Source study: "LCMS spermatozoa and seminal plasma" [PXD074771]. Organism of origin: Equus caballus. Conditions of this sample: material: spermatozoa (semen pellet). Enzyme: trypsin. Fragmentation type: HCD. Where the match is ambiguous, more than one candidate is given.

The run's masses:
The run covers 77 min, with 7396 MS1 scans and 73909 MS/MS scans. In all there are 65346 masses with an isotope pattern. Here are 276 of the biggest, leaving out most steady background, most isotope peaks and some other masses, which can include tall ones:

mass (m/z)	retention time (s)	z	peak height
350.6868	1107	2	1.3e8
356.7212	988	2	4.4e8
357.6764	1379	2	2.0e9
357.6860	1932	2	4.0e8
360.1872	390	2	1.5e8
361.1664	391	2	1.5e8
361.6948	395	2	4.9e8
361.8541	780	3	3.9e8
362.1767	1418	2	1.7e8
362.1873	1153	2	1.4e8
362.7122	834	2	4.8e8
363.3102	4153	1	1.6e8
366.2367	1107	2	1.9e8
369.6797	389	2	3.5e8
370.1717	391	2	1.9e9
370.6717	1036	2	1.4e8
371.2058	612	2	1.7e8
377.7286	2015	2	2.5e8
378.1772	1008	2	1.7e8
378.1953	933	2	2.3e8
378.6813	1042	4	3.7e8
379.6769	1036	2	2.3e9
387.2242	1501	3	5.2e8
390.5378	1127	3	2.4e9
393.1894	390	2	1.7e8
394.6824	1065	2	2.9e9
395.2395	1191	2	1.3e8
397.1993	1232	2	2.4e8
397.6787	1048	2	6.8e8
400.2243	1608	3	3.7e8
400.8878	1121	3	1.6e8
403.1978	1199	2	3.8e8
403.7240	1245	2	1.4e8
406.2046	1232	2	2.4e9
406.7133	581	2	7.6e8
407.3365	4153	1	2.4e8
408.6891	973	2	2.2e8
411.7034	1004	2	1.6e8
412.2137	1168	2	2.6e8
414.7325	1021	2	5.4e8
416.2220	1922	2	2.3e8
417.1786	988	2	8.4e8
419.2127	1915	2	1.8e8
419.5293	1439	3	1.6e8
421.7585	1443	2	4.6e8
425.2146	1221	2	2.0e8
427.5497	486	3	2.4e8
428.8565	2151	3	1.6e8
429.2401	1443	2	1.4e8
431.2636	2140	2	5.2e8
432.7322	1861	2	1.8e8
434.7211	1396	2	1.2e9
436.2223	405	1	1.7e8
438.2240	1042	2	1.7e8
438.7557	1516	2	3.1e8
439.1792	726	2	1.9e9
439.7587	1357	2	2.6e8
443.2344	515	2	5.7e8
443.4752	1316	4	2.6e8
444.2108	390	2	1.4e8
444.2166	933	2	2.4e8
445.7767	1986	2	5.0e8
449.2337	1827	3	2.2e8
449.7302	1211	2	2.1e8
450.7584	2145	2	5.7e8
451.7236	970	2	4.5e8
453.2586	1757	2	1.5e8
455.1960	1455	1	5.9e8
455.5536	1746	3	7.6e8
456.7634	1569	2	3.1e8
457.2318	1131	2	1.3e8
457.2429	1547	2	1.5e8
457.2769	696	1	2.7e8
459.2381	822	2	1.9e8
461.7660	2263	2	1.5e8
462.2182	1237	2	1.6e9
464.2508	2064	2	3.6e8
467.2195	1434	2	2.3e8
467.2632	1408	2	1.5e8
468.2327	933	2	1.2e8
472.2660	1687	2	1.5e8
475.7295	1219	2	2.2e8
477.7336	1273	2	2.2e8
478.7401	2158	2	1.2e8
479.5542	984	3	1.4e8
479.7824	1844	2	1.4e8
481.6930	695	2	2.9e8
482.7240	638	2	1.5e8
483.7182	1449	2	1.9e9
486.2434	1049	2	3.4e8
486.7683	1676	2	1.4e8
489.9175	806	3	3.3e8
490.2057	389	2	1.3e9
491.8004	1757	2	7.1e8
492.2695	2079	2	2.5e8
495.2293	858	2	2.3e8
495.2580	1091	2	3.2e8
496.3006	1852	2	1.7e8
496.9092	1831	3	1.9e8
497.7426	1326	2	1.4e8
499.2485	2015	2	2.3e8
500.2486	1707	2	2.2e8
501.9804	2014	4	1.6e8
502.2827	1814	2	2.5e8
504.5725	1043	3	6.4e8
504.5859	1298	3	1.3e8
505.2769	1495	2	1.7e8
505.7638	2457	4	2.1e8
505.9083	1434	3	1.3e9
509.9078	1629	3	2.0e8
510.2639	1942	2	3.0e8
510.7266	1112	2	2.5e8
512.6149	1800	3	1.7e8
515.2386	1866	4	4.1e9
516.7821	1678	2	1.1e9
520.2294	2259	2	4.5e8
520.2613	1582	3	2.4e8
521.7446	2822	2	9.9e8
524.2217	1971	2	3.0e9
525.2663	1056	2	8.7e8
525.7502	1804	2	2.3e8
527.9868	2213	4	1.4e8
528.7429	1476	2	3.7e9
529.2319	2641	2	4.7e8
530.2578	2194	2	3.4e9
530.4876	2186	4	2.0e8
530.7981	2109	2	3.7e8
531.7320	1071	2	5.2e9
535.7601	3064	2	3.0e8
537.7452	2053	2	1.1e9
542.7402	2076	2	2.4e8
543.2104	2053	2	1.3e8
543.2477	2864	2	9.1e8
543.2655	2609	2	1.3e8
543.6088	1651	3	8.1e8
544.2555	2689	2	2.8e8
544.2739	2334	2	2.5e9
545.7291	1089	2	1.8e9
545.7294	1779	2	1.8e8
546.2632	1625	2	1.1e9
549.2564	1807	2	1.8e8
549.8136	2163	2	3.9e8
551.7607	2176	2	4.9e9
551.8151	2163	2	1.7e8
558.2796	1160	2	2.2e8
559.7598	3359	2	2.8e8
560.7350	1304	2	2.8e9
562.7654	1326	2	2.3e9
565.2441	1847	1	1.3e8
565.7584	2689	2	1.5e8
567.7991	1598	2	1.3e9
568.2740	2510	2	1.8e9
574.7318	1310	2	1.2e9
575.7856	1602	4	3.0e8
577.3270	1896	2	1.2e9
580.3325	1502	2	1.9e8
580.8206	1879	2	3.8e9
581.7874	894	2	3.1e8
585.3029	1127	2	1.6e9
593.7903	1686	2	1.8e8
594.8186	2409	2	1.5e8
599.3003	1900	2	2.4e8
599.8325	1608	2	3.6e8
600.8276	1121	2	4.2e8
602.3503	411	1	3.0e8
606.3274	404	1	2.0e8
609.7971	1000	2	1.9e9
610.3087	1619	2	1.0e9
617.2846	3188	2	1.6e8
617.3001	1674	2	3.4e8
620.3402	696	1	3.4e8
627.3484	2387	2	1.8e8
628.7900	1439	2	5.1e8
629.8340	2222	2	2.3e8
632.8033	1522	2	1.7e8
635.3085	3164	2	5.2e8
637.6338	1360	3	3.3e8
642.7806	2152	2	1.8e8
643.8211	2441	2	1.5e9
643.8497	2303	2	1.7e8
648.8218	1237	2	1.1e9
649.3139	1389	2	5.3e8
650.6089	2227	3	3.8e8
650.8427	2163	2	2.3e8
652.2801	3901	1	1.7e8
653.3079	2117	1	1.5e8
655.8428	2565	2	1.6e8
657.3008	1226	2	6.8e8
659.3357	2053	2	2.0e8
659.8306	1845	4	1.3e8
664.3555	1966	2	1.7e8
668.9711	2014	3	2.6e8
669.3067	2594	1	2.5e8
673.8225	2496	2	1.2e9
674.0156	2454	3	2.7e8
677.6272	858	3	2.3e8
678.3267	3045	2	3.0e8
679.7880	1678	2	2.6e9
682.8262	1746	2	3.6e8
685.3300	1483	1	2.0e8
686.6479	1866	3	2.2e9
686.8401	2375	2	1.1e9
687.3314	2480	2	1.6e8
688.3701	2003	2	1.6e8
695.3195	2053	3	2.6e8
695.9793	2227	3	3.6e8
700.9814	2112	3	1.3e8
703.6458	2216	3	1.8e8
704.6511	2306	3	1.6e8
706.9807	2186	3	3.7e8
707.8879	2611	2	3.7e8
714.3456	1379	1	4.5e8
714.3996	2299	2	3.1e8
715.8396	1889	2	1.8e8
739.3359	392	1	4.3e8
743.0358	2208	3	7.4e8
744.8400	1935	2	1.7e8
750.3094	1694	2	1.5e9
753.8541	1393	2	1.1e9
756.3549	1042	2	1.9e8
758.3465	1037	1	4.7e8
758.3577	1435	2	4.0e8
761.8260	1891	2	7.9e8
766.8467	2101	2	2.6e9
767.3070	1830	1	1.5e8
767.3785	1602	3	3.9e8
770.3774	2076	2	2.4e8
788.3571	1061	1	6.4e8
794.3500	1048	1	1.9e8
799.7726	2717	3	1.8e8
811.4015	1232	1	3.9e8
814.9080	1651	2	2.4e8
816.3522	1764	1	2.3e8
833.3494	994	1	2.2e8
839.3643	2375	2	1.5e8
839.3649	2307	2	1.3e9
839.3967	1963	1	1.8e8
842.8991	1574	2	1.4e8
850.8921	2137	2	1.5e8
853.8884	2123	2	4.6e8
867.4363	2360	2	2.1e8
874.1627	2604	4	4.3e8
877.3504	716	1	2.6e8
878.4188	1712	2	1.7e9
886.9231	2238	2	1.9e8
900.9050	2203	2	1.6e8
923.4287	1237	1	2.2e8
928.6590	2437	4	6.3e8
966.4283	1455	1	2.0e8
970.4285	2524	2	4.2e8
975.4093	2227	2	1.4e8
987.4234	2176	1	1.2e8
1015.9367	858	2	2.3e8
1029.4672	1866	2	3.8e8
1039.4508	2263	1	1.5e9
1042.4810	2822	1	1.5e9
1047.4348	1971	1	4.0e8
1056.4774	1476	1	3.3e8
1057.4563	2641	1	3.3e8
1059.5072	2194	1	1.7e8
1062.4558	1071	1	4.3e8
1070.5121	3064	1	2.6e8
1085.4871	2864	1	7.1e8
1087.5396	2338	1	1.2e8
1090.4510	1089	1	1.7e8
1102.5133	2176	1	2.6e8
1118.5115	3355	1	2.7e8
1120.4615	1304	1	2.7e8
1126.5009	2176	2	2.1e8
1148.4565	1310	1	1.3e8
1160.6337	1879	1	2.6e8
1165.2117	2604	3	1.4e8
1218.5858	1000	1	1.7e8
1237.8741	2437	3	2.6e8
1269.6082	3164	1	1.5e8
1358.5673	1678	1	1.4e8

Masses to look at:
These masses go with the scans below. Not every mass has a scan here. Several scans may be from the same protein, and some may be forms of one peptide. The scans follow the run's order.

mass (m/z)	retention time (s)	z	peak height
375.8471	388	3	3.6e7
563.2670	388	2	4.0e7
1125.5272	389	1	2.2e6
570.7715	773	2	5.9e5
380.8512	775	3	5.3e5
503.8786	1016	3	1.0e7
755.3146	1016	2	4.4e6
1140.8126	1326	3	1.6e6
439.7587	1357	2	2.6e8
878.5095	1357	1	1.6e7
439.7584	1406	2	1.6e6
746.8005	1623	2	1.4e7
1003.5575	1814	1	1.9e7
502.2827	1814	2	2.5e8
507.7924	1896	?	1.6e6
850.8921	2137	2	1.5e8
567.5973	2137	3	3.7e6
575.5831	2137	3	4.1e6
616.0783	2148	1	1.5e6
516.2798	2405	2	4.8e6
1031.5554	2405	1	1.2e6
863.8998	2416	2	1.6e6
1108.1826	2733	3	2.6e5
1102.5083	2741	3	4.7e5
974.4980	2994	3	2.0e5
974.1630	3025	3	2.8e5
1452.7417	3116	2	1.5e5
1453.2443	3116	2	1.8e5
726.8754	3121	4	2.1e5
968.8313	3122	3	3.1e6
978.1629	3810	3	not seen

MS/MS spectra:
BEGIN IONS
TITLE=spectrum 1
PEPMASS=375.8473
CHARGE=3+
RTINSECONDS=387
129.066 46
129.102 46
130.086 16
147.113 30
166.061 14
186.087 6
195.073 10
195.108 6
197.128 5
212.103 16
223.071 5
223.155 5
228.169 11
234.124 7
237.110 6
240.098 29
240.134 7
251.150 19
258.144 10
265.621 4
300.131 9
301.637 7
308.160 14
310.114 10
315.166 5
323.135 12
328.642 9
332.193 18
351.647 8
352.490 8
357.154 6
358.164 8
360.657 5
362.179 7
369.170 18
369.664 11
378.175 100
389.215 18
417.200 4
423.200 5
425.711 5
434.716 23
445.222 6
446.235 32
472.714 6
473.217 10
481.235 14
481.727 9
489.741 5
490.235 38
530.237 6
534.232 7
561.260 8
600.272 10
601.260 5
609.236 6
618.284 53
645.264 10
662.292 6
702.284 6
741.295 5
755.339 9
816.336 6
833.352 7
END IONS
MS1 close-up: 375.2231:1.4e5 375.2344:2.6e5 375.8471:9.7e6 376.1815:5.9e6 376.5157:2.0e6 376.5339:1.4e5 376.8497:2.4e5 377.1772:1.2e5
Peaks accounted for: 147.113 (y(1) +K) | 332.193 (y(3) +GQ) | 389.215 (y(4) +G) | 195.108 (y(4) 2+) | 446.235 (y(5) +G) | 561.260 (y(6) +D) | 618.284 (y(7) +G) | 755.339 (y(8) +H) | 378.175 (y(8) 2+) | 434.716 (y(9) 2+ +I) | 129.102 (y(1)-H2O) | 130.086 (y(1)-NH3) | 258.144 (y(2)-NH3) | 315.166 (y(3)-NH3) | 600.272 (y(7)-H2O) | 601.260 (y(7)-NH3) | 369.664 (y(8)-NH3 2+) | 425.711 (y(9)-H2O 2+) | 489.741 (y(10)-H2O 2+) | 240.098 (b(2)-H2O) | 490.235 (b(4)-H2O) | 662.292 (b(6)-H2O) | 833.352 (b(9)-H2O) | 186.087 (int. GQ) | 223.155 (int. IH-CO) | 251.150 (int. IH) | 300.131 (int. GGGQ) | 310.114 (int. HGD) | 423.200 (int. IHGD)
Peptide candidates:
* EQIHGDGGGQK (99%)
Source protein: Jacalin-type lectin domain-containing protein (A0A3Q2GSZ5)

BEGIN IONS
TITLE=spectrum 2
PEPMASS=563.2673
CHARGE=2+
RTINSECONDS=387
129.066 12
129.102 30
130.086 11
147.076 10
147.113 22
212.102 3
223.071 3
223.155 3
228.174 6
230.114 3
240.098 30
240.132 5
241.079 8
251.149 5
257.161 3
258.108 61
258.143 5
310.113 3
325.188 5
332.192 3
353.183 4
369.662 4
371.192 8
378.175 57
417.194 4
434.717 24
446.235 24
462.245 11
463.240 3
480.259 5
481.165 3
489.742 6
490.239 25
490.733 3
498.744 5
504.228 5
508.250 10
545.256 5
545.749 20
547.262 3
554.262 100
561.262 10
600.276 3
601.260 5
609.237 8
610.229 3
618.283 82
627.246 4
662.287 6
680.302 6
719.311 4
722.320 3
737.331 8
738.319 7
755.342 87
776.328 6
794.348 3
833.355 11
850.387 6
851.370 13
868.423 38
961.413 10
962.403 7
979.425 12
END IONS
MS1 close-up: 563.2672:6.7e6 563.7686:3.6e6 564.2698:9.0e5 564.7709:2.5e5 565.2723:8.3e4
Same neutral mass as scan 1, at another charge and at about the same time. Shared peaks include that scan's y(1), y(3), y(5), y(6), y(7), y(8), y(8) 2+ and y(9) 2+.
Peaks accounted for: 147.113 (y(1) +K) | 332.192 (y(3) +GQ) | 446.235 (y(5) +GG) | 561.262 (y(6) +D) | 618.283 (y(7) +G) | 755.342 (y(8) +H) | 378.175 (y(8) 2+) | 868.423 (y(9) +I) | 434.717 (y(9) 2+) | 498.744 (y(10) 2+ +Q) | 258.108 (b(2) +EQ) | 371.192 (b(3) +I) | 508.250 (b(4) +H) | 680.302 (b(6) +GD) | 794.348 (b(8) +GG) | 851.370 (b(9) +G) | 979.425 (b(10) +Q) | 129.102 (y(1)-H2O) | 130.086 (y(1)-NH3) | 257.161 (y(2)-H2O) | 258.143 (y(2)-NH3) | 600.276 (y(7)-H2O) | 601.260 (y(7)-NH3) | 738.319 (y(8)-NH3) | 369.662 (y(8)-NH3 2+) | 489.742 (y(10)-H2O 2+) | 240.098 (b(2)-H2O) | 241.079 (b(2)-NH3) | 353.183 (b(3)-H2O) | 490.239 (b(4)-H2O) | 547.262 (b(5)-H2O) | 662.287 (b(6)-H2O) | 719.311 (b(7)-H2O) | 776.328 (b(8)-H2O) | 833.355 (b(9)-H2O) | 961.413 (b(10)-H2O) | 962.403 (b(10)-NH3) | 230.114 (a(2)) | 480.259 (a(4)) | 554.262 (precursor-H2O 2+) | 223.155 (int. IH-CO) | 251.149 (int. IH) | 310.113 (int. HGD)
Peptide candidates:
* EQIHGDGGGQK (99%)
Source protein: Jacalin-type lectin domain-containing protein (A0A3Q2GSZ5)

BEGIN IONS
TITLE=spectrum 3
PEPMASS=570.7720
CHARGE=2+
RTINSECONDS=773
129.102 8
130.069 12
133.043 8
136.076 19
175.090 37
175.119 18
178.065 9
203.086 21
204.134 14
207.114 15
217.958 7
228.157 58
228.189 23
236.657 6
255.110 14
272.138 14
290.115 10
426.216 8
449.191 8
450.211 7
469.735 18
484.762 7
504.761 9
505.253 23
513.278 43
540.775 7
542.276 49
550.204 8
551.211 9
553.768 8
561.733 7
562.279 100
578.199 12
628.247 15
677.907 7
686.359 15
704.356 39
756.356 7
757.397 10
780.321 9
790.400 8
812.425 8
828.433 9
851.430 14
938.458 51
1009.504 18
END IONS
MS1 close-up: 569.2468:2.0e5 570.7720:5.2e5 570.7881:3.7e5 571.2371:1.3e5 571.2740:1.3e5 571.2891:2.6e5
Peaks accounted for: 204.134 (y(2) +GK) | 704.356 (y(6)) | 851.430 (y(7) +F) | 426.216 (y(7) 2+) | 938.458 (y(8) +S) | 469.735 (y(8) 2+) | 1009.504 (y(9) +A) | 505.253 (y(9) 2+) | 203.086 (b(2) +MA) | 290.115 (b(3) +S) | 129.102 (y(1)-H2O) | 686.359 (y(6)-H2O) | 175.090 (a(2))
Peptide candidates:
* MASFGK(cam)EEGK (60%)
* MASFGKE(cam)EGK (5%)
* MASFGKEE(cam)GK (5%)
Same sequence; the site is what is uncertain.
Source protein: Jacalin-type lectin domain-containing protein (A0A3Q2GSZ5), if the peptide is right

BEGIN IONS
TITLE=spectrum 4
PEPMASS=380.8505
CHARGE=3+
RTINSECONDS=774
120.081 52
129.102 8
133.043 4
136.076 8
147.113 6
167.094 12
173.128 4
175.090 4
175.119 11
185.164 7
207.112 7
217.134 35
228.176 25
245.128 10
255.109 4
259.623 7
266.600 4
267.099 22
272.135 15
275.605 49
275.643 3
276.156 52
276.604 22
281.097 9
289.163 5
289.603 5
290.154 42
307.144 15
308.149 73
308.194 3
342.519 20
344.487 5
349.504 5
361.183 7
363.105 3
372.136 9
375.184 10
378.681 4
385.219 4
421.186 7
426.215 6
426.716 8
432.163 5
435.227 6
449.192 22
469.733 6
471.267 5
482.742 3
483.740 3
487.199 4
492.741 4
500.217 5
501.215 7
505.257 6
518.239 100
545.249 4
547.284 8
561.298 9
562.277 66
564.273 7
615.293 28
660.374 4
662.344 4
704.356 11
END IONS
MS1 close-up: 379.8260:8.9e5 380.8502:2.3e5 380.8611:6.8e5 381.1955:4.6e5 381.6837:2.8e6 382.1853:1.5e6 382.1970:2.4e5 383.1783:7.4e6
Peaks accounted for: 147.113 (y(1) +K) | 167.094 (y(3) 2+ +EG) | 704.356 (y(6) +GK(cam)E) | 426.215 (y(7) 2+ +F) | 469.733 (y(8) 2+ +S) | 505.257 (y(9) 2+ +A) | 129.102 (y(1)-H2O) | 175.090 (a(2)) | 120.081 (F immonium)
Peptide candidates:
* MASFGK(cam)EEGK (30%)
Source protein: Jacalin-type lectin domain-containing protein (A0A3Q2GSZ5), if the peptide is right

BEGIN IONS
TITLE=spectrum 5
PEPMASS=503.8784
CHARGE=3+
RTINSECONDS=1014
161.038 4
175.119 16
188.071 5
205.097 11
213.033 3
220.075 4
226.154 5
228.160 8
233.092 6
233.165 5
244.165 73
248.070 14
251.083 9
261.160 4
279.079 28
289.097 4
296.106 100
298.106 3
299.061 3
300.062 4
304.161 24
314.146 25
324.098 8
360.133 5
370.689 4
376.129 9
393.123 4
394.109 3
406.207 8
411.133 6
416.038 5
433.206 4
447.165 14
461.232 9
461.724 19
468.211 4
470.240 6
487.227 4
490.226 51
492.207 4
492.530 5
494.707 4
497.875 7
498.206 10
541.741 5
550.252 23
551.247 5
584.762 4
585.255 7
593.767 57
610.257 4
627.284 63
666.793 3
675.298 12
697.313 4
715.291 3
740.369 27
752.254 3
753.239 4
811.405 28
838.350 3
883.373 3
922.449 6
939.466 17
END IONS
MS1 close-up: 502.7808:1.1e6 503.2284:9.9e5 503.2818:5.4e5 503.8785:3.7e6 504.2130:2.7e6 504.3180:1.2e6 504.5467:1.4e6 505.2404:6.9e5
Peaks accounted for: 175.119 (y(1) +R) | 304.161 (y(2) +E) | 433.206 (y(3) +E) | 490.226 (y(4) +G) | 627.284 (y(5) +H) | 314.146 (y(5) 2+) | 740.369 (y(6) +L) | 370.689 (y(6) 2+) | 811.405 (y(7) +A) | 406.207 (y(7) 2+) | 939.466 (y(8) +Q) | 470.240 (y(8) 2+) | 550.252 (y(9) 2+ +C(cam)) | 593.767 (y(10) 2+ +S) | 675.298 (y(11) 2+ +Y) | 324.098 (b(2) +C(cam)Y) | 411.133 (b(3) +S) | 610.257 (y(5)-NH3) | 461.232 (y(8)-H2O 2+) | 461.724 (y(8)-NH3 2+) | 541.741 (y(9)-NH3 2+) | 584.762 (y(10)-H2O 2+) | 585.255 (y(10)-NH3 2+) | 393.123 (b(3)-H2O) | 752.254 (b(6)-H2O) | 753.239 (b(6)-NH3) | 296.106 (a(2)) | 497.875 (precursor-H2O 3+) | 498.206 (precursor-NH3 3+) | 220.075 (int. SC(cam)-CO) | 248.070 (int. SC(cam)) | 289.097 (int. C(cam)Q) | 360.133 (int. C(cam)QA) | 376.129 (int. SC(cam)Q) | 447.165 (int. SC(cam)QA)
Peptide candidates:
* C(cam)YSC(cam)QALHGEER (99%)
Source protein: Glycosylphosphatidylinositol anchored high density lipoprotein binding protein 1 (GPIHBP1, F6T0H2)

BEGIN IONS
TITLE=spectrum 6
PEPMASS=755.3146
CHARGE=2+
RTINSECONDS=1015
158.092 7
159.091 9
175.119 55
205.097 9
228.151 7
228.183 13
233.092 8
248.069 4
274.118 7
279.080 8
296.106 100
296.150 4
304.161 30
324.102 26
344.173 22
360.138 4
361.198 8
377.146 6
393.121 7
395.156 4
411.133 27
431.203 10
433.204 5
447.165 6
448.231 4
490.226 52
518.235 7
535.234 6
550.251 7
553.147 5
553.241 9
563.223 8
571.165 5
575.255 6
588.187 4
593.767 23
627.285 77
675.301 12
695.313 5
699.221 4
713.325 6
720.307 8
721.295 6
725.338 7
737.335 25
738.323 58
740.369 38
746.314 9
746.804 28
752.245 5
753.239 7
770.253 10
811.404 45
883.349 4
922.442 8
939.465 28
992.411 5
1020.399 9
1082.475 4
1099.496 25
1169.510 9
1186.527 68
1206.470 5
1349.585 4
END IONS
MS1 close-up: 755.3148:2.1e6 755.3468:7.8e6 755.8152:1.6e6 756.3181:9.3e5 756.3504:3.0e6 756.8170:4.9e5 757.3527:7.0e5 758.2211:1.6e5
The same neutral mass as scan 5, at another charge and at about the same time. Recurring here: that scan's y(4), y(5), y(6), y(7), y(8), y(9) 2+, y(10) 2+ and y(11) 2+.
Peaks accounted for: 175.119 (y(1) +R) | 304.161 (y(2) +E) | 433.204 (y(3) +E) | 490.226 (y(4) +G) | 627.285 (y(5) +H) | 740.369 (y(6) +L) | 811.404 (y(7) +A) | 939.465 (y(8) +Q) | 1099.496 (y(9) +C(cam)) | 550.251 (y(9) 2+) | 1186.527 (y(10) +S) | 593.767 (y(10) 2+) | 1349.585 (y(11) +Y) | 675.301 (y(11) 2+) | 324.102 (b(2) +C(cam)Y) | 411.133 (b(3) +S) | 571.165 (b(4) +C(cam)) | 699.221 (b(5) +Q) | 770.253 (b(6) +A) | 883.349 (b(7) +L) | 1020.399 (b(8) +H) | 1206.470 (b(10) +GE) | 158.092 (y(1)-NH3) | 922.442 (y(8)-NH3) | 1082.475 (y(9)-NH3) | 1169.510 (y(10)-NH3) | 393.121 (b(3)-H2O) | 752.245 (b(6)-H2O) | 753.239 (b(6)-NH3) | 296.106 (a(2)) | 992.411 (a(8)) | 746.314 (precursor-H2O 2+) | 746.804 (precursor-NH3 2+) | 248.069 (int. SC(cam)) | 447.165 (int. SC(cam)QA)
Peptide candidates:
* C(cam)YSC(cam)QALHGEER (99%)
Source protein: Glycosylphosphatidylinositol anchored high density lipoprotein binding protein 1 (GPIHBP1, F6T0H2)

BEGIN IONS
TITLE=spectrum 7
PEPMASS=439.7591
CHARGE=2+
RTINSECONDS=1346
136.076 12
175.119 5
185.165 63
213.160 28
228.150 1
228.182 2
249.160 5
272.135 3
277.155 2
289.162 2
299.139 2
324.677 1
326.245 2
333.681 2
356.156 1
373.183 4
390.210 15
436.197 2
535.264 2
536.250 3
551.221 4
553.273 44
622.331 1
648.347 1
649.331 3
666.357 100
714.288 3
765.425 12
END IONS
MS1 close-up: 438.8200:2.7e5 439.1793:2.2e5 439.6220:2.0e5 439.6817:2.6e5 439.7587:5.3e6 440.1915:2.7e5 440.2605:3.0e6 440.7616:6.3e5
Peaks accounted for: 175.119 (y(1) +R) | 289.162 (y(2) +N) | 390.210 (y(3) +T) | 553.273 (y(4) +Y) | 666.357 (y(5) +I) | 333.681 (y(5) 2+) | 765.425 (y(6) +V) | 213.160 (b(2) +LV) | 326.245 (b(3) +I) | 272.135 (y(2)-NH3) | 373.183 (y(3)-NH3) | 535.264 (y(4)-H2O) | 536.250 (y(4)-NH3) | 648.347 (y(5)-H2O) | 649.331 (y(5)-NH3) | 324.677 (y(5)-H2O 2+) | 185.165 (a(2)) | 249.160 (int. IY-CO) | 277.155 (int. IY) | 136.076 (Y immonium)
Peptide candidates:
* LVIYTNR (99%)
Source protein: Jacalin-type lectin domain-containing protein (A0A3Q2GSZ5)

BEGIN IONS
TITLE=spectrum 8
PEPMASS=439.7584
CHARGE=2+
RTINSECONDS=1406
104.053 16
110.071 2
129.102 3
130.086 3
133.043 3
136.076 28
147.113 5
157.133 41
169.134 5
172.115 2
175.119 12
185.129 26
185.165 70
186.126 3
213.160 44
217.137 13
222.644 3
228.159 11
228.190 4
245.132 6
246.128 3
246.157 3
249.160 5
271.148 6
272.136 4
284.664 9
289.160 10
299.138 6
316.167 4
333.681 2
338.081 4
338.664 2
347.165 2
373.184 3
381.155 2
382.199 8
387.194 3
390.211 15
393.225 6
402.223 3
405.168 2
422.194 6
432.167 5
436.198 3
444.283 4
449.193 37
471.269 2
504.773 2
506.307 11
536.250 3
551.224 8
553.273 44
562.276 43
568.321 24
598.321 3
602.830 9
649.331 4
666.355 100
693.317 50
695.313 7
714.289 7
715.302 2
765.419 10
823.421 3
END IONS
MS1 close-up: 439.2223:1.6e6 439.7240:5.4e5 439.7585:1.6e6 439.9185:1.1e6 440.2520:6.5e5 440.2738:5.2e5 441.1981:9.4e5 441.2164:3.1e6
The same precursor as scan 7. The peaks in common include scan 7's b(2), y(1), y(2), y(3), y(4), y(5), y(5) 2+ and y(6).
Peaks accounted for: 175.119 (y(1) +R) | 289.160 (y(2) +N) | 390.211 (y(3) +T) | 553.273 (y(4) +Y) | 666.355 (y(5) +I) | 333.681 (y(5) 2+) | 765.419 (y(6) +V) | 213.160 (b(2) +LV) | 272.136 (y(2)-NH3) | 373.184 (y(3)-NH3) | 536.250 (y(4)-NH3) | 649.331 (y(5)-NH3) | 185.165 (a(2)) | 136.076 (Y immonium)
Peptide candidates:
* LVIYTNR (99%)
Source protein: Jacalin-type lectin domain-containing protein (A0A3Q2GSZ5)
Probably mixed in: ALMLC(cam)GGR (2+, m/z 439.22): 185.129 (b(2)) | 316.167 (b(3)) | 449.193 (y(4)) | 562.276 (y(5)) | 693.317 (y(6))

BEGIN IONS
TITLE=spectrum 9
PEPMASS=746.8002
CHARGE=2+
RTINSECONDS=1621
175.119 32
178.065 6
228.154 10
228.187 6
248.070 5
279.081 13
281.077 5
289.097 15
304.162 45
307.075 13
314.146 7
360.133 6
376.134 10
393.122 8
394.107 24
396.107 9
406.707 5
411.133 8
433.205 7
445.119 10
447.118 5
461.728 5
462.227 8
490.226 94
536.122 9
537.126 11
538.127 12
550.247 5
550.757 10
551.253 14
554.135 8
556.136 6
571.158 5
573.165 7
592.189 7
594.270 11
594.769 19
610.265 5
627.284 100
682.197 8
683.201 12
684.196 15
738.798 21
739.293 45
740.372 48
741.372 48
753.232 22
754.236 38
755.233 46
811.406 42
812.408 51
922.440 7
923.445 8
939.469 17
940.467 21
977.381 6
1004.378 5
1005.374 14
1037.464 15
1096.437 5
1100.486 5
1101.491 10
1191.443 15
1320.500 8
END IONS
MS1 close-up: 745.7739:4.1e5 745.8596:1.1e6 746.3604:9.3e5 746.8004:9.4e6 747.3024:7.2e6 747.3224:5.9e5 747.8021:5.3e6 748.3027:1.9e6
Relative to scan 5, the neutral mass is about 17.03 Da lighter. The peaks in common include scan 5's y(2), y(3), y(4), y(5), y(6), y(7), y(8) and y(9) 2+. Shifted by that mass: that scan's b(2) to 307.075, b(3) to 394.107.
Peaks accounted for: 175.119 (y(1) +R) | 304.162 (y(2) +E) | 433.205 (y(3) +E) | 490.226 (y(4) +G) | 627.284 (y(5) +H) | 740.372 (y(6) +L) | 811.406 (y(7) +A) | 939.469 (y(8) +Q) | 550.247 (y(9) 2+ +C(cam)) | 307.075 (b(2) +C(pyrocam)Y) | 394.107 (b(3) +S) | 554.135 (b(4) +C(cam)) | 682.197 (b(5) +Q) | 753.232 (b(6) +A) | 610.265 (y(5)-NH3) | 922.440 (y(8)-NH3) | 461.728 (y(8)-NH3 2+) | 536.122 (b(4)-H2O) | 279.081 (a(2)) | 248.070 (int. SC(cam)) | 289.097 (int. C(cam)Q) | 360.133 (int. C(cam)QA) | 393.122 (int. YSC(cam)-H2O) | 411.133 (int. YSC(cam)) | 923.445 (y(8)-NH3 13C) | 940.467 (y(8) 13C)
Peptide candidates:
* C(pyrocam)YSC(cam)QALHGEER (75%)
Source protein: Glycosylphosphatidylinositol anchored high density lipoprotein binding protein 1 (GPIHBP1, F6T0H2), if the peptide is right

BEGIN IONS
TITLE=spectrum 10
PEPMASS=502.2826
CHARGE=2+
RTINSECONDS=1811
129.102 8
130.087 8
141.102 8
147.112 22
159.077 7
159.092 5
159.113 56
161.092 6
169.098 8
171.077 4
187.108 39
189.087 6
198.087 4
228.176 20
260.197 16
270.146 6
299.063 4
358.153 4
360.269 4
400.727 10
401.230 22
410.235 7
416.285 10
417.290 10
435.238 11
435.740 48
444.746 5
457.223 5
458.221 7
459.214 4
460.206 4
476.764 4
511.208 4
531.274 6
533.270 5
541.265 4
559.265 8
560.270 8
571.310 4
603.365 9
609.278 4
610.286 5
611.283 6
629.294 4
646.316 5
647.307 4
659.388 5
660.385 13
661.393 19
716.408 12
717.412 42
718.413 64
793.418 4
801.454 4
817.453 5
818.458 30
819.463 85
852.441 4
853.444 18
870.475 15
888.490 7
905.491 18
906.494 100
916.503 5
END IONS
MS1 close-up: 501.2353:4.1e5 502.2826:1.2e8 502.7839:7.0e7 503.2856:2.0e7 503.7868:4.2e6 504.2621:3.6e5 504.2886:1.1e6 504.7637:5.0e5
Peaks accounted for: 147.112 (y(1) +K) | 260.197 (y(2) +I) | 416.285 (y(4) +GV) | 659.388 (y(6) +GW) | 716.408 (y(7) +G) | 817.453 (y(8) +T) | 187.108 (b(2) +VS) | 129.102 (y(1)-H2O) | 130.087 (y(1)-NH3) | 169.098 (b(2)-H2O) | 270.146 (b(3)-H2O) | 159.113 (a(2)) | 358.153 (int. GGWG) | 159.092 (W immonium)
Peptide candidates:
* VSTGGWGVIK (99%)
Source protein: Jacalin-type lectin domain-containing protein (A0A3Q2GSZ5)

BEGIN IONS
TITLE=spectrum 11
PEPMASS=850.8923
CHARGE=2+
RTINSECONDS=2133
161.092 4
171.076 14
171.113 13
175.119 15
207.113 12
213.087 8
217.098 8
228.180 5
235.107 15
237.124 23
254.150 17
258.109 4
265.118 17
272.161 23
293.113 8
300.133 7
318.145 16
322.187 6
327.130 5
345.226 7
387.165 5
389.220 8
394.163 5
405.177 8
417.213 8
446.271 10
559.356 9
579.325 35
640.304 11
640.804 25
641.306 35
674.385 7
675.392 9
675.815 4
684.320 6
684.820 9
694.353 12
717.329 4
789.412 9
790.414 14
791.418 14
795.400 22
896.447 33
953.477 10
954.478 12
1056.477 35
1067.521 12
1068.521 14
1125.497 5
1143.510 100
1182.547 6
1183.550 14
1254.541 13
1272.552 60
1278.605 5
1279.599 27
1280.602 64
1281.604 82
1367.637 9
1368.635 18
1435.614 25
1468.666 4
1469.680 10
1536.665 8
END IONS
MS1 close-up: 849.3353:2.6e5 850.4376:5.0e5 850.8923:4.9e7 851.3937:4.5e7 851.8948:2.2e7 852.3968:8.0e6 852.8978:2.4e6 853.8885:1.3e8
Peaks accounted for: 175.119 (y(1) +R) | 345.226 (y(3) +GI) | 446.271 (y(4) +T) | 559.356 (y(5) +I) | 674.385 (y(6) +D) | 789.412 (y(7) +D) | 1278.605 (y(11)) | 235.107 (b(2) +FS) | 1536.665 (y(14)-NH3) | 217.098 (b(2)-H2O) | 318.145 (b(3)-H2O) | 405.177 (b(4)-H2O) | 207.113 (a(2))
Peptide candidates:
* FSTSPDNYDDITGIR (90%)
Source protein: Jacalin-type lectin domain-containing protein (A0A3Q2GSZ5)

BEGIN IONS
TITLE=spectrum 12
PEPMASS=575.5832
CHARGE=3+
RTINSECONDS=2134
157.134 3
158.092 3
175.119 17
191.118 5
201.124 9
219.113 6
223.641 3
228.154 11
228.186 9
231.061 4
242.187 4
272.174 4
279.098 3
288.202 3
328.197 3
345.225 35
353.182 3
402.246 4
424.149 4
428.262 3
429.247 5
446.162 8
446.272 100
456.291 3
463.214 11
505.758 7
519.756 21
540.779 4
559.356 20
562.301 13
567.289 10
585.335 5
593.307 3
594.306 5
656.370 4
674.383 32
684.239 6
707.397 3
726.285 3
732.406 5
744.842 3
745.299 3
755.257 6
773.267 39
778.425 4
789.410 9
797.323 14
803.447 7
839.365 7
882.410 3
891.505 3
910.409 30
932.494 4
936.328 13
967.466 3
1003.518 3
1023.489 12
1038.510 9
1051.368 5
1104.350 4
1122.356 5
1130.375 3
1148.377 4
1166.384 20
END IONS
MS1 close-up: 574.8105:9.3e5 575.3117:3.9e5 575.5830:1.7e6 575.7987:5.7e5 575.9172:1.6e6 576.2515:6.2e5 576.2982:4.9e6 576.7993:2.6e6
Compared with scan 11, this peptide measures about 23.96 Da heavier. The peaks in common include that scan's y(1), y(3), y(4), y(5), y(6) and y(7).
Peaks accounted for: 175.119 (y(1) +R) | 288.202 (y(2) +I) | 345.225 (y(3) +G) | 446.272 (y(4) +T) | 223.641 (y(4) 2+) | 559.356 (y(5) +I) | 674.383 (y(6) +D) | 789.410 (y(7) +D) | 773.267 (b(7)) | 936.328 (b(8) +Y) | 1051.368 (b(9) +D) | 1166.384 (b(10) +D) | 158.092 (y(1)-NH3) | 328.197 (y(3)-NH3) | 428.262 (y(4)-H2O) | 429.247 (y(4)-NH3) | 656.370 (y(6)-H2O) | 755.257 (b(7)-H2O) | 1148.377 (b(10)-H2O) | 231.061 (int. DD) | 279.098 (int. YD)
Peptide candidates:
* FSTSPDNYDDITGIR, carrying an aluminium ion in place of three protons (+23.958 Da) at an undetermined site (90%)
Source protein: Jacalin-type lectin domain-containing protein (A0A3Q2GSZ5)

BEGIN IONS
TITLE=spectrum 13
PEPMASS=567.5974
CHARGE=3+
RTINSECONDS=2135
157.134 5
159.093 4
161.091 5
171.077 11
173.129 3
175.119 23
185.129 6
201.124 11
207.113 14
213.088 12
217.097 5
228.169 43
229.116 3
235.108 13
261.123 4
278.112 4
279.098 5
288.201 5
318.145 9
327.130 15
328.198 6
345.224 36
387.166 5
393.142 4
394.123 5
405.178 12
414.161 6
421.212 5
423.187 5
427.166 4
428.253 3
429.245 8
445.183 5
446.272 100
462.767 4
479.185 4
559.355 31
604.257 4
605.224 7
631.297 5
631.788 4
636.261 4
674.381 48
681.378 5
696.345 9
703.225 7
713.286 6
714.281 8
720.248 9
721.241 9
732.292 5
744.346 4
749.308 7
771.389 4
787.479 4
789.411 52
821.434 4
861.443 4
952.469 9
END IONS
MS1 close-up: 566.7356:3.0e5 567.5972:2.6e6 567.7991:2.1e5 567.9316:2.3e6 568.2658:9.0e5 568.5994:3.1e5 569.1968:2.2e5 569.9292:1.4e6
Same neutral mass as scan 11, in a different charge state and at about the same time. Recurring here: scan 11's b(2), y(1), y(3), y(4), y(5), y(6) and y(7).
Peaks accounted for: 175.119 (y(1) +R) | 288.201 (y(2) +I) | 345.224 (y(3) +G) | 446.272 (y(4) +T) | 559.355 (y(5) +I) | 674.381 (y(6) +D) | 789.411 (y(7) +D) | 952.469 (y(8) +Y) | 235.108 (b(2) +FS) | 423.187 (b(4) +TS) | 749.308 (b(7) +PDN) | 328.198 (y(3)-NH3) | 429.245 (y(4)-NH3) | 771.389 (y(7)-H2O) | 217.097 (b(2)-H2O) | 318.145 (b(3)-H2O) | 405.178 (b(4)-H2O) | 207.113 (a(2)) | 201.124 (int. DI-CO) | 213.088 (int. PD) | 229.116 (int. DI) | 278.112 (int. NY) | 279.098 (int. YD) | 327.130 (int. PDN) | 393.142 (int. DNY) | 394.123 (int. YDD) | 414.161 (int. SPDN) | 605.224 (int. PDNYD) | 720.248 (int. PDNYDD)
Peptide candidates:
* FSTSPDNYDDITGIR (99%)
Source protein: Jacalin-type lectin domain-containing protein (A0A3Q2GSZ5)

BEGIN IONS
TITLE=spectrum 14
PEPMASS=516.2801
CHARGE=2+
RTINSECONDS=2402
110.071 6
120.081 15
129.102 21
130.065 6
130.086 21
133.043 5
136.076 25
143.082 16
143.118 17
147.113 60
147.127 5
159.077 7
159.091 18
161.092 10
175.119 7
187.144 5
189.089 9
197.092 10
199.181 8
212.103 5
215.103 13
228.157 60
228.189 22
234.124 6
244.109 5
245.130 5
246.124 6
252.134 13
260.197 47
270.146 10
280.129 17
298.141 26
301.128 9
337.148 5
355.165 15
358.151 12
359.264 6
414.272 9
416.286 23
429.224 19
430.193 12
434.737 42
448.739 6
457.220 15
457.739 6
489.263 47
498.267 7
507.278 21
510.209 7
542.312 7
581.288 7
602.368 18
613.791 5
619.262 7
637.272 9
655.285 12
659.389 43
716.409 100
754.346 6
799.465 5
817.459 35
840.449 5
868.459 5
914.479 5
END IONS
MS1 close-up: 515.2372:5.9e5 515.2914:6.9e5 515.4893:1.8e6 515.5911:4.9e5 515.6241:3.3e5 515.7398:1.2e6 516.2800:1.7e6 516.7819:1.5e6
Against scan 10, this peptide measures about 27.99 Da heavier. Recurring here: scan 10's y(1), y(2), y(4), y(6), y(7) and y(8). Moved by the same mass: that scan's b(2) to 215.103.
Peaks accounted for: 147.113 (y(1) +K) | 260.197 (y(2) +I) | 359.264 (y(3) +V) | 416.286 (y(4) +G) | 602.368 (y(5) +W) | 659.389 (y(6) +G) | 716.409 (y(7) +G) | 817.459 (y(8) +T) | 215.103 (b(2) +(fo)-VS) | 430.193 (b(5) +TGG) | 129.102 (y(1)-H2O) | 130.086 (y(1)-NH3) | 197.092 (b(2)-H2O) | 298.141 (b(3)-H2O) | 355.165 (b(4)-H2O) | 655.285 (b(7)-H2O) | 754.346 (b(8)-H2O) | 507.278 (precursor-H2O 2+) | 159.077 (int. TG) | 161.092 (int. ST-CO) | 189.089 (int. ST) | 244.109 (int. GW) | 301.128 (int. GGW) | 358.151 (int. GGWG) | 159.091 (W immonium)
Peptide candidates:
* (fo)-VSTGGWGVIK (85%)
* VS(fo)TGGWGVIK (5%)
Same sequence; the site is what is uncertain.
Source protein: Jacalin-type lectin domain-containing protein (A0A3Q2GSZ5)

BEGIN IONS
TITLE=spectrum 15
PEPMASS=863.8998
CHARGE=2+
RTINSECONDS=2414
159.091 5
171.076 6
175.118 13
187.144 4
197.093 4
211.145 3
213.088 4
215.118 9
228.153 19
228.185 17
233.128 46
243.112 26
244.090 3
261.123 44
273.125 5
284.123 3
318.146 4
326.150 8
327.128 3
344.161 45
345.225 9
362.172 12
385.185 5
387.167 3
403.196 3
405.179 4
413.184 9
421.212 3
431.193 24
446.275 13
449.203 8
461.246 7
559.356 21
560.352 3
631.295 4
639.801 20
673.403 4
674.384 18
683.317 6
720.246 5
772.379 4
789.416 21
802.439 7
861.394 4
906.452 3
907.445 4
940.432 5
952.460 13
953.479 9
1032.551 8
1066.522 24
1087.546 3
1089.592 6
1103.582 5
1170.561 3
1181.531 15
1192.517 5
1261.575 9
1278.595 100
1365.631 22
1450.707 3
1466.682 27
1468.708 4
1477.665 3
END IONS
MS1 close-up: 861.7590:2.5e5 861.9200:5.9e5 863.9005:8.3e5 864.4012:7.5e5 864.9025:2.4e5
Against scan 13, this peptide measures about 26.01 Da heavier. Shared peaks include that scan's y(1), y(3), y(4), y(5), y(6) and y(7). Shifted by that mass: scan 13's b(2) to 261.123, b(4) to 449.203.
Peaks accounted for: 175.118 (y(1) +R) | 345.225 (y(3) +GI) | 446.275 (y(4) +T) | 559.356 (y(5) +I) | 674.384 (y(6) +D) | 789.416 (y(7) +D) | 1066.522 (y(9) +NY) | 1181.531 (y(10) +D) | 1278.595 (y(11) +P) | 639.801 (y(11) 2+) | 1365.631 (y(12) +S) | 683.317 (y(12) 2+) | 1466.682 (y(13) +T) | 261.123 (b(2) +(+26)-FS) | 362.172 (b(3) +T) | 449.203 (b(4) +S) | 772.379 (y(7)-NH3) | 1261.575 (y(11)-NH3) | 631.295 (y(11)-NH3 2+) | 243.112 (b(2)-H2O) | 344.161 (b(3)-H2O) | 431.193 (b(4)-H2O) | 233.128 (a(2)) | 421.212 (a(4)) | 213.088 (int. PD) | 327.128 (int. PDN) | 720.246 (int. PDNYDD)
Peptide candidates:
* (+26)-FSTSPDNYDDITGIR (85%)
Source protein: Jacalin-type lectin domain-containing protein (A0A3Q2GSZ5)

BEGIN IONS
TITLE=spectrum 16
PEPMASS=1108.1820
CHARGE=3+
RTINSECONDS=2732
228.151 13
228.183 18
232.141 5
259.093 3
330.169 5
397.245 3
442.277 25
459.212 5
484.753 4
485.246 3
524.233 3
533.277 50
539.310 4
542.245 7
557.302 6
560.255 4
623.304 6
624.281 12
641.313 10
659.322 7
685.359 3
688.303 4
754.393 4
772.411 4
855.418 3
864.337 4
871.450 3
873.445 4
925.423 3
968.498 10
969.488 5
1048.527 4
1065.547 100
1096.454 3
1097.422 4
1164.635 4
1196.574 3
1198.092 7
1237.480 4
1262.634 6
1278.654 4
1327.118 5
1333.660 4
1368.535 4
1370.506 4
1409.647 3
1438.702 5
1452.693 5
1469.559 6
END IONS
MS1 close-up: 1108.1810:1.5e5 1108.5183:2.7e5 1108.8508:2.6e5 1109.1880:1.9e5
Peaks accounted for: 232.141 (y(2) +GR) | 442.277 (y(4) +PL) | 557.302 (y(5) +D) | 685.359 (y(6) +Q) | 871.450 (y(7) +W) | 968.498 (y(8) +P) | 484.753 (y(8) 2+) | 1065.547 (y(9) +P) | 533.277 (y(9) 2+) | 1164.635 (y(10) +V) | 1278.654 (y(11) +N) | 1438.702 (y(12) +C(cam)) | 330.169 (b(3) +TVE) | 459.212 (b(4) +E) | 560.255 (b(5) +T) | 659.322 (b(6) +V) | 772.411 (b(7) +I) | 873.445 (b(8) +T) | 1048.527 (y(9)-NH3) | 542.245 (b(5)-H2O) | 641.313 (b(6)-H2O) | 754.393 (b(7)-H2O) | 259.093 (int. EE) | 624.281 (int. PPWQD)
Peptide candidates:
* TVEETVITM(ox)TC(cam)C(cam)QSNLC(cam)NVPPWQDPLGR picked at isotope +1 (85%)
Source protein: Glycosylphosphatidylinositol anchored high density lipoprotein binding protein 1 (GPIHBP1, F6T0H2)

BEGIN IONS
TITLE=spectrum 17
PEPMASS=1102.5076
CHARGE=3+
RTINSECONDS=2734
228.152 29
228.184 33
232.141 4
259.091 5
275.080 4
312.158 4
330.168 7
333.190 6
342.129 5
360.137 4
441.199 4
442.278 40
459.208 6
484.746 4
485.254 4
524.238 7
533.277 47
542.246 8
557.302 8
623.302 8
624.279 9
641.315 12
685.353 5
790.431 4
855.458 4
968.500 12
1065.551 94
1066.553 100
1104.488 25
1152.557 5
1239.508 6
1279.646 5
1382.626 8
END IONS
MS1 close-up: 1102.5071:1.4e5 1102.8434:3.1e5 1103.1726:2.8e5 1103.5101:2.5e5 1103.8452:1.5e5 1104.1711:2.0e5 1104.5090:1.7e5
Peaks accounted for: 232.141 (y(2) +GR) | 442.278 (y(4) +PL) | 557.302 (y(5) +D) | 685.353 (y(6) +Q) | 968.500 (y(8) +PW) | 484.746 (y(8) 2+) | 1065.551 (y(9) +P) | 533.277 (y(9) 2+) | 330.168 (b(3) +TVE) | 459.208 (b(4) +E) | 312.158 (b(3)-H2O) | 441.199 (b(4)-H2O) | 542.246 (b(5)-H2O) | 641.315 (b(6)-H2O) | 855.458 (b(8)-H2O) | 259.091 (int. EE) | 275.080 (int. C(cam)N) | 342.129 (int. EET-H2O) | 360.137 (int. EET) | 624.279 (int. PPWQD) | 1066.553 (y(9) 13C)
Peptide candidates:
* TVEETVITMTC(cam)C(cam)QSNLC(cam)NVPPWQDPLGR (90%)
Source protein: Glycosylphosphatidylinositol anchored high density lipoprotein binding protein 1 (GPIHBP1, F6T0H2)

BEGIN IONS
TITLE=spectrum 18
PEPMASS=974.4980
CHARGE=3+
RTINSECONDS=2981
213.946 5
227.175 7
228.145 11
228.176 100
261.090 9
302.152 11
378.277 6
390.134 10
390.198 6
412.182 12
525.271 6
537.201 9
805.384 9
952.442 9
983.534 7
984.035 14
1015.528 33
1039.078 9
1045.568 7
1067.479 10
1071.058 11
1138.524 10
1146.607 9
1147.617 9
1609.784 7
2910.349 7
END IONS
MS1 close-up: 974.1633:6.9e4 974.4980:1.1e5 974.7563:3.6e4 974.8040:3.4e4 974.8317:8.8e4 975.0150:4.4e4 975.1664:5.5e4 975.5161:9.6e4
Peaks accounted for: 1045.568 (y(8)) | 1146.607 (y(9) +T) | 1015.528 (y(17) 2+) | 261.090 (b(2) +ME) | 390.134 (b(3) +E) | 537.201 (b(4) +F) | 983.534 (y(17)-CH4SO 2+) | 412.182 (int. QPGE) | 525.271 (int. PGEQI) | 984.035 (y(17)-CH4SO 2+ 13C) | 1147.617 (y(9) 13C)
Peptide candidates:
* MEEFLLQPGEQILM(ox)VTGWHTLYLR picked at isotope +1 (70%)
* MEEFLLQP(ox)GEQILMVTGWHTLYLR picked at isotope +1 (20%)
Same sequence; the site is what is uncertain.
Source protein: Jacalin-type lectin domain-containing protein (A0A3Q2GSZ5)

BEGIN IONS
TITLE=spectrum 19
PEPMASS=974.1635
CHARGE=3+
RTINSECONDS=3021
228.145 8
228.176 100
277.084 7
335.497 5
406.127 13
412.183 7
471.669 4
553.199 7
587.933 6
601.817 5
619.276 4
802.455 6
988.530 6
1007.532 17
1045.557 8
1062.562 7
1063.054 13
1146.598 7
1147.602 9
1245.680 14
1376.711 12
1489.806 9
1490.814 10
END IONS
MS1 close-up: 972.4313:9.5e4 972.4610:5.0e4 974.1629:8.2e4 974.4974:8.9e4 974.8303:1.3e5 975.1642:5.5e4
Peaks accounted for: 802.455 (y(6)) | 988.530 (y(7) +W) | 1045.557 (y(8) +G) | 1146.598 (y(9) +T) | 1245.680 (y(10) +V) | 1376.711 (y(11) +M) | 1489.806 (y(12) +L) | 1007.532 (y(17) 2+) | 277.084 (b(2) +M(ox)E) | 406.127 (b(3) +E) | 553.199 (b(4) +F) | 1062.562 (y(18)-H2O 2+) | 1063.054 (y(18)-NH3 2+) | 412.183 (int. QPGE) | 1147.602 (y(9) 13C) | 1490.814 (y(12) 13C)
Peptide candidates:
* M(ox)EEFLLQPGEQILMVTGWHTLYLR (90%)
Source protein: Jacalin-type lectin domain-containing protein (A0A3Q2GSZ5)

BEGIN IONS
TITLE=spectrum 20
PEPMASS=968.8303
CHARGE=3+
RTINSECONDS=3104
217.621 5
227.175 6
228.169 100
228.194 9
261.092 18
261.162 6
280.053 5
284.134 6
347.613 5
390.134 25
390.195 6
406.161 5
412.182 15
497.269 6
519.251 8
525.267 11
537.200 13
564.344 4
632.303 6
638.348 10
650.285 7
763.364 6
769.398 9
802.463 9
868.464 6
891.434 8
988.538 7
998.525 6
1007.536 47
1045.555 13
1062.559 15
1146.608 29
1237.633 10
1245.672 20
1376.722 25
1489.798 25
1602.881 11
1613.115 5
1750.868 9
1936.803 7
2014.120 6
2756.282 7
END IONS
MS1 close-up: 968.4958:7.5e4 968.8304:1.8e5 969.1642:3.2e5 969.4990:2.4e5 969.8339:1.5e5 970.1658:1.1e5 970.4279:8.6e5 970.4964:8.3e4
Relative to scan 19, the neutral mass is about 16.00 Da lighter. The peaks in common include scan 19's y(6), y(7), y(8), y(9), y(10), y(11), y(12) and y(17) 2+. Moved by the same mass: scan 19's b(2) to 261.092, b(3) to 390.134, b(4) to 537.200.
Peaks accounted for: 564.344 (y(4)) | 802.463 (y(6) +HT) | 988.538 (y(7) +W) | 1045.555 (y(8) +G) | 1146.608 (y(9) +T) | 1245.672 (y(10) +V) | 1376.722 (y(11) +M) | 1489.798 (y(12) +L) | 1602.881 (y(13) +I) | 1007.536 (y(17) 2+) | 261.092 (b(2) +ME) | 390.134 (b(3) +E) | 537.200 (b(4) +F) | 650.285 (b(5) +L) | 763.364 (b(6) +L) | 891.434 (b(7) +Q) | 217.621 (y(3)-NH3 2+) | 998.525 (y(17)-H2O 2+) | 1062.559 (y(18)-H2O 2+) | 227.175 (int. LL) | 261.162 (int. FL) | 406.161 (int. EEF) | 412.182 (int. QPGE) | 525.267 (int. PGEQI) | 638.348 (int. PGEQIL)
Peptide candidates:
* MEEFLLQPGEQILMVTGWHTLYLR (99%)
Source protein: Jacalin-type lectin domain-containing protein (A0A3Q2GSZ5)

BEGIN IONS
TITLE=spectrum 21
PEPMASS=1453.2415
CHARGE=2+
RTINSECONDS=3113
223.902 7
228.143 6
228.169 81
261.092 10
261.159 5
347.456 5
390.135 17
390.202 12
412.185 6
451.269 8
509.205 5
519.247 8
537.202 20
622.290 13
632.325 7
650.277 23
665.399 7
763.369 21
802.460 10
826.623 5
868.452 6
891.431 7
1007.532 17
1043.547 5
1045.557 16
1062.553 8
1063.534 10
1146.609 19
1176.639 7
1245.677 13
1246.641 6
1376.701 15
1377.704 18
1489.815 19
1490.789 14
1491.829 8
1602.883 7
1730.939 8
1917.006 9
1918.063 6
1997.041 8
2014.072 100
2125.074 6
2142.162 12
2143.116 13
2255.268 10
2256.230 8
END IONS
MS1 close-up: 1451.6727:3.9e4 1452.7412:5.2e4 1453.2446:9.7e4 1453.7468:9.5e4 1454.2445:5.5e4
Peaks accounted for: 451.269 (y(3) +YLR) | 665.399 (y(5) +TL) | 802.460 (y(6) +H) | 1045.557 (y(8) +GW) | 1146.609 (y(9) +T) | 1245.677 (y(10) +V) | 1376.701 (y(11) +M) | 1489.815 (y(12) +L) | 1602.883 (y(13) +I) | 1730.939 (y(14) +Q) | 1917.006 (y(16) +GE) | 2014.072 (y(17) +P) | 1007.532 (y(17) 2+) | 261.092 (b(2) +ME) | 390.135 (b(3) +E) | 537.202 (b(4) +F) | 650.277 (b(5) +L) | 763.369 (b(6) +L) | 891.431 (b(7) +Q) | 1997.041 (y(17)-NH3) | 2125.074 (y(18)-NH3) | 1062.553 (y(18)-H2O 2+) | 509.205 (a(4)) | 622.290 (a(5)) | 261.159 (int. FL) | 390.202 (int. EFL) | 412.185 (int. QPGE) | 519.247 (int. EEFL) | 1377.704 (y(11) 13C)
Peptide candidates:
* MEEFLLQPGEQILMVTGWHTLYLR picked at isotope +1 (99%)
Source protein: Jacalin-type lectin domain-containing protein (A0A3Q2GSZ5)

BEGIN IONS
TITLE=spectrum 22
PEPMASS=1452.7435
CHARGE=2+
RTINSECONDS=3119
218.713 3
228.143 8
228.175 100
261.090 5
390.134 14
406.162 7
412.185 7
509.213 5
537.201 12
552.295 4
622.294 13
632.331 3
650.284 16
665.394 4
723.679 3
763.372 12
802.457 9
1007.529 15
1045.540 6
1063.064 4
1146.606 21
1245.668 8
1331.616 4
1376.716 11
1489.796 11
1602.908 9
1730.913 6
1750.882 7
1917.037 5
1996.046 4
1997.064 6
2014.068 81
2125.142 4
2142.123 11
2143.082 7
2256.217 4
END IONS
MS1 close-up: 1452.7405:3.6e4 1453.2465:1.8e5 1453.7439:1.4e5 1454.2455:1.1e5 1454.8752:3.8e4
Same neutral mass as scan 20, at another charge and at about the same time. Shared peaks include that scan's y(6), y(8), y(9), y(10), y(11), y(12), y(13) and y(17) 2+.
Peaks accounted for: 665.394 (y(5)) | 802.457 (y(6) +H) | 1045.540 (y(8) +GW) | 1146.606 (y(9) +T) | 1245.668 (y(10) +V) | 1376.716 (y(11) +M) | 1489.796 (y(12) +L) | 1602.908 (y(13) +I) | 1730.913 (y(14) +Q) | 1917.037 (y(16) +GE) | 2014.068 (y(17) +P) | 1007.529 (y(17) 2+) | 2142.123 (y(18) +Q) | 261.090 (b(2) +ME) | 390.134 (b(3) +E) | 537.201 (b(4) +F) | 650.284 (b(5) +L) | 763.372 (b(6) +L) | 1996.046 (y(17)-H2O) | 1997.064 (y(17)-NH3) | 1063.064 (y(18)-NH3 2+) | 622.294 (a(5)) | 406.162 (int. EEF) | 412.185 (int. QPGE)
Peptide candidates:
* MEEFLLQPGEQILMVTGWHTLYLR (99%)
Source protein: Jacalin-type lectin domain-containing protein (A0A3Q2GSZ5)

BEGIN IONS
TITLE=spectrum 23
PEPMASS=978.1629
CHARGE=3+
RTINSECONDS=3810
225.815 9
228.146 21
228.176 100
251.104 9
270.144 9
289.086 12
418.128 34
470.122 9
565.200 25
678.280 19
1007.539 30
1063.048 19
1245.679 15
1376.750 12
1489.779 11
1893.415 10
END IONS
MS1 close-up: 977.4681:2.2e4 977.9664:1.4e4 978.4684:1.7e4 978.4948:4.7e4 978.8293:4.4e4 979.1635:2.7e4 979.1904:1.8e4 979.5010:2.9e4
Peaks accounted for: 1245.679 (y(10)) | 1489.779 (y(12) +LM) | 1007.539 (y(17) 2+) | 289.086 (b(2) +(fo)-ME) | 418.128 (b(3) +E) | 565.200 (b(4) +F) | 678.280 (b(5) +L) | 1063.048 (y(18)-NH3 2+)
Peptide candidates:
* (fo)-MEEFLLQPGEQILMVTGWHTLYLR (40%)
Source protein: Jacalin-type lectin domain-containing protein (A0A3Q2GSZ5), if the peptide is right

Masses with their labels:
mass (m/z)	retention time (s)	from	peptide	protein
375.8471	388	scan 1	EQIHGDGGGQK	Jacalin-type lectin domain-containing protein (A0A3Q2GSZ5)
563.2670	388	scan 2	EQIHGDGGGQK	Jacalin-type lectin domain-containing protein (A0A3Q2GSZ5)
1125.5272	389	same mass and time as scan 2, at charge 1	EQIHGDGGGQK	Jacalin-type lectin domain-containing protein (A0A3Q2GSZ5)
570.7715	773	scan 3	MASFGK(cam)EEGK (uncertain)	Jacalin-type lectin domain-containing protein (A0A3Q2GSZ5), if the peptide is right
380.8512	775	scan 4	MASFGK(cam)EEGK (only a guess)	Jacalin-type lectin domain-containing protein (A0A3Q2GSZ5), if the peptide is right
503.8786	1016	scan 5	C(cam)YSC(cam)QALHGEER	GPIHBP1
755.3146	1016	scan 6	C(cam)YSC(cam)QALHGEER	GPIHBP1
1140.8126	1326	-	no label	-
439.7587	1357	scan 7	LVIYTNR	Jacalin-type lectin domain-containing protein (A0A3Q2GSZ5)
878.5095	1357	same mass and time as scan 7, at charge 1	LVIYTNR	Jacalin-type lectin domain-containing protein (A0A3Q2GSZ5)
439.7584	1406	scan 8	LVIYTNR	Jacalin-type lectin domain-containing protein (A0A3Q2GSZ5)
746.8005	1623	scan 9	C(pyrocam)YSC(cam)QALHGEER (uncertain)	GPIHBP1, if the peptide is right
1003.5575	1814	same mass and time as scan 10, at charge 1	VSTGGWGVIK	Jacalin-type lectin domain-containing protein (A0A3Q2GSZ5)
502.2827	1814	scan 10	VSTGGWGVIK	Jacalin-type lectin domain-containing protein (A0A3Q2GSZ5)
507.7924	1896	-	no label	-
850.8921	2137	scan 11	FSTSPDNYDDITGIR	Jacalin-type lectin domain-containing protein (A0A3Q2GSZ5)
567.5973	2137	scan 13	FSTSPDNYDDITGIR	Jacalin-type lectin domain-containing protein (A0A3Q2GSZ5)
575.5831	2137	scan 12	FSTSPDNYDDITGIR with an aluminium ion in place of three protons (+23.958 Da) (unlocalised)	Jacalin-type lectin domain-containing protein (A0A3Q2GSZ5)
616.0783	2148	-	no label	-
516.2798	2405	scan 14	(fo)-VSTGGWGVIK (site uncertain)	Jacalin-type lectin domain-containing protein (A0A3Q2GSZ5)
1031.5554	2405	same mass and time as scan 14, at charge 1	(fo)-VSTGGWGVIK (site uncertain)	Jacalin-type lectin domain-containing protein (A0A3Q2GSZ5)
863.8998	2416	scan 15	(+26)-FSTSPDNYDDITGIR	Jacalin-type lectin domain-containing protein (A0A3Q2GSZ5)
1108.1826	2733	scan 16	TVEETVITM(ox)TC(cam)C(cam)QSNLC(cam)NVPPWQDPLGR picked at isotope +1	GPIHBP1
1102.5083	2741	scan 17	TVEETVITMTC(cam)C(cam)QSNLC(cam)NVPPWQDPLGR	GPIHBP1
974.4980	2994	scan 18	MEEFLLQPGEQILM(ox)VTGWHTLYLR picked at isotope +1 (site uncertain)	Jacalin-type lectin domain-containing protein (A0A3Q2GSZ5)
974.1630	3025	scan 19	M(ox)EEFLLQPGEQILMVTGWHTLYLR	Jacalin-type lectin domain-containing protein (A0A3Q2GSZ5)
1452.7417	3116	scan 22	MEEFLLQPGEQILMVTGWHTLYLR	Jacalin-type lectin domain-containing protein (A0A3Q2GSZ5)
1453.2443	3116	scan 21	MEEFLLQPGEQILMVTGWHTLYLR picked at isotope +1	Jacalin-type lectin domain-containing protein (A0A3Q2GSZ5)
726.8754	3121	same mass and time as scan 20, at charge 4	MEEFLLQPGEQILMVTGWHTLYLR	Jacalin-type lectin domain-containing protein (A0A3Q2GSZ5)
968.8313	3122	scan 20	MEEFLLQPGEQILMVTGWHTLYLR	Jacalin-type lectin domain-containing protein (A0A3Q2GSZ5)
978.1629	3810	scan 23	(fo)-MEEFLLQPGEQILMVTGWHTLYLR (only a guess)	Jacalin-type lectin domain-containing protein (A0A3Q2GSZ5), if the peptide is right

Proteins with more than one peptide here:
- Scans 1, 2, 7, 8, 10, 11, 12, 13, 14, 15, 18, 19, 20, 21 and 22: 5 peptides of Jacalin-type lectin domain-containing protein (A0A3Q2GSZ5). These scans cover residues 156-191, 212-235 and 237-243 of its 302 residues. Scans 3, 4 and 23 may belong here too.
- Scans 5, 6, 16 and 17: 2 peptides of Glycosylphosphatidylinositol anchored high density lipoprotein binding protein 1 (GPIHBP1, F6T0H2). These scans cover residues 126-137 and 182-209 of its 238 residues. Scan 9 may belong here too.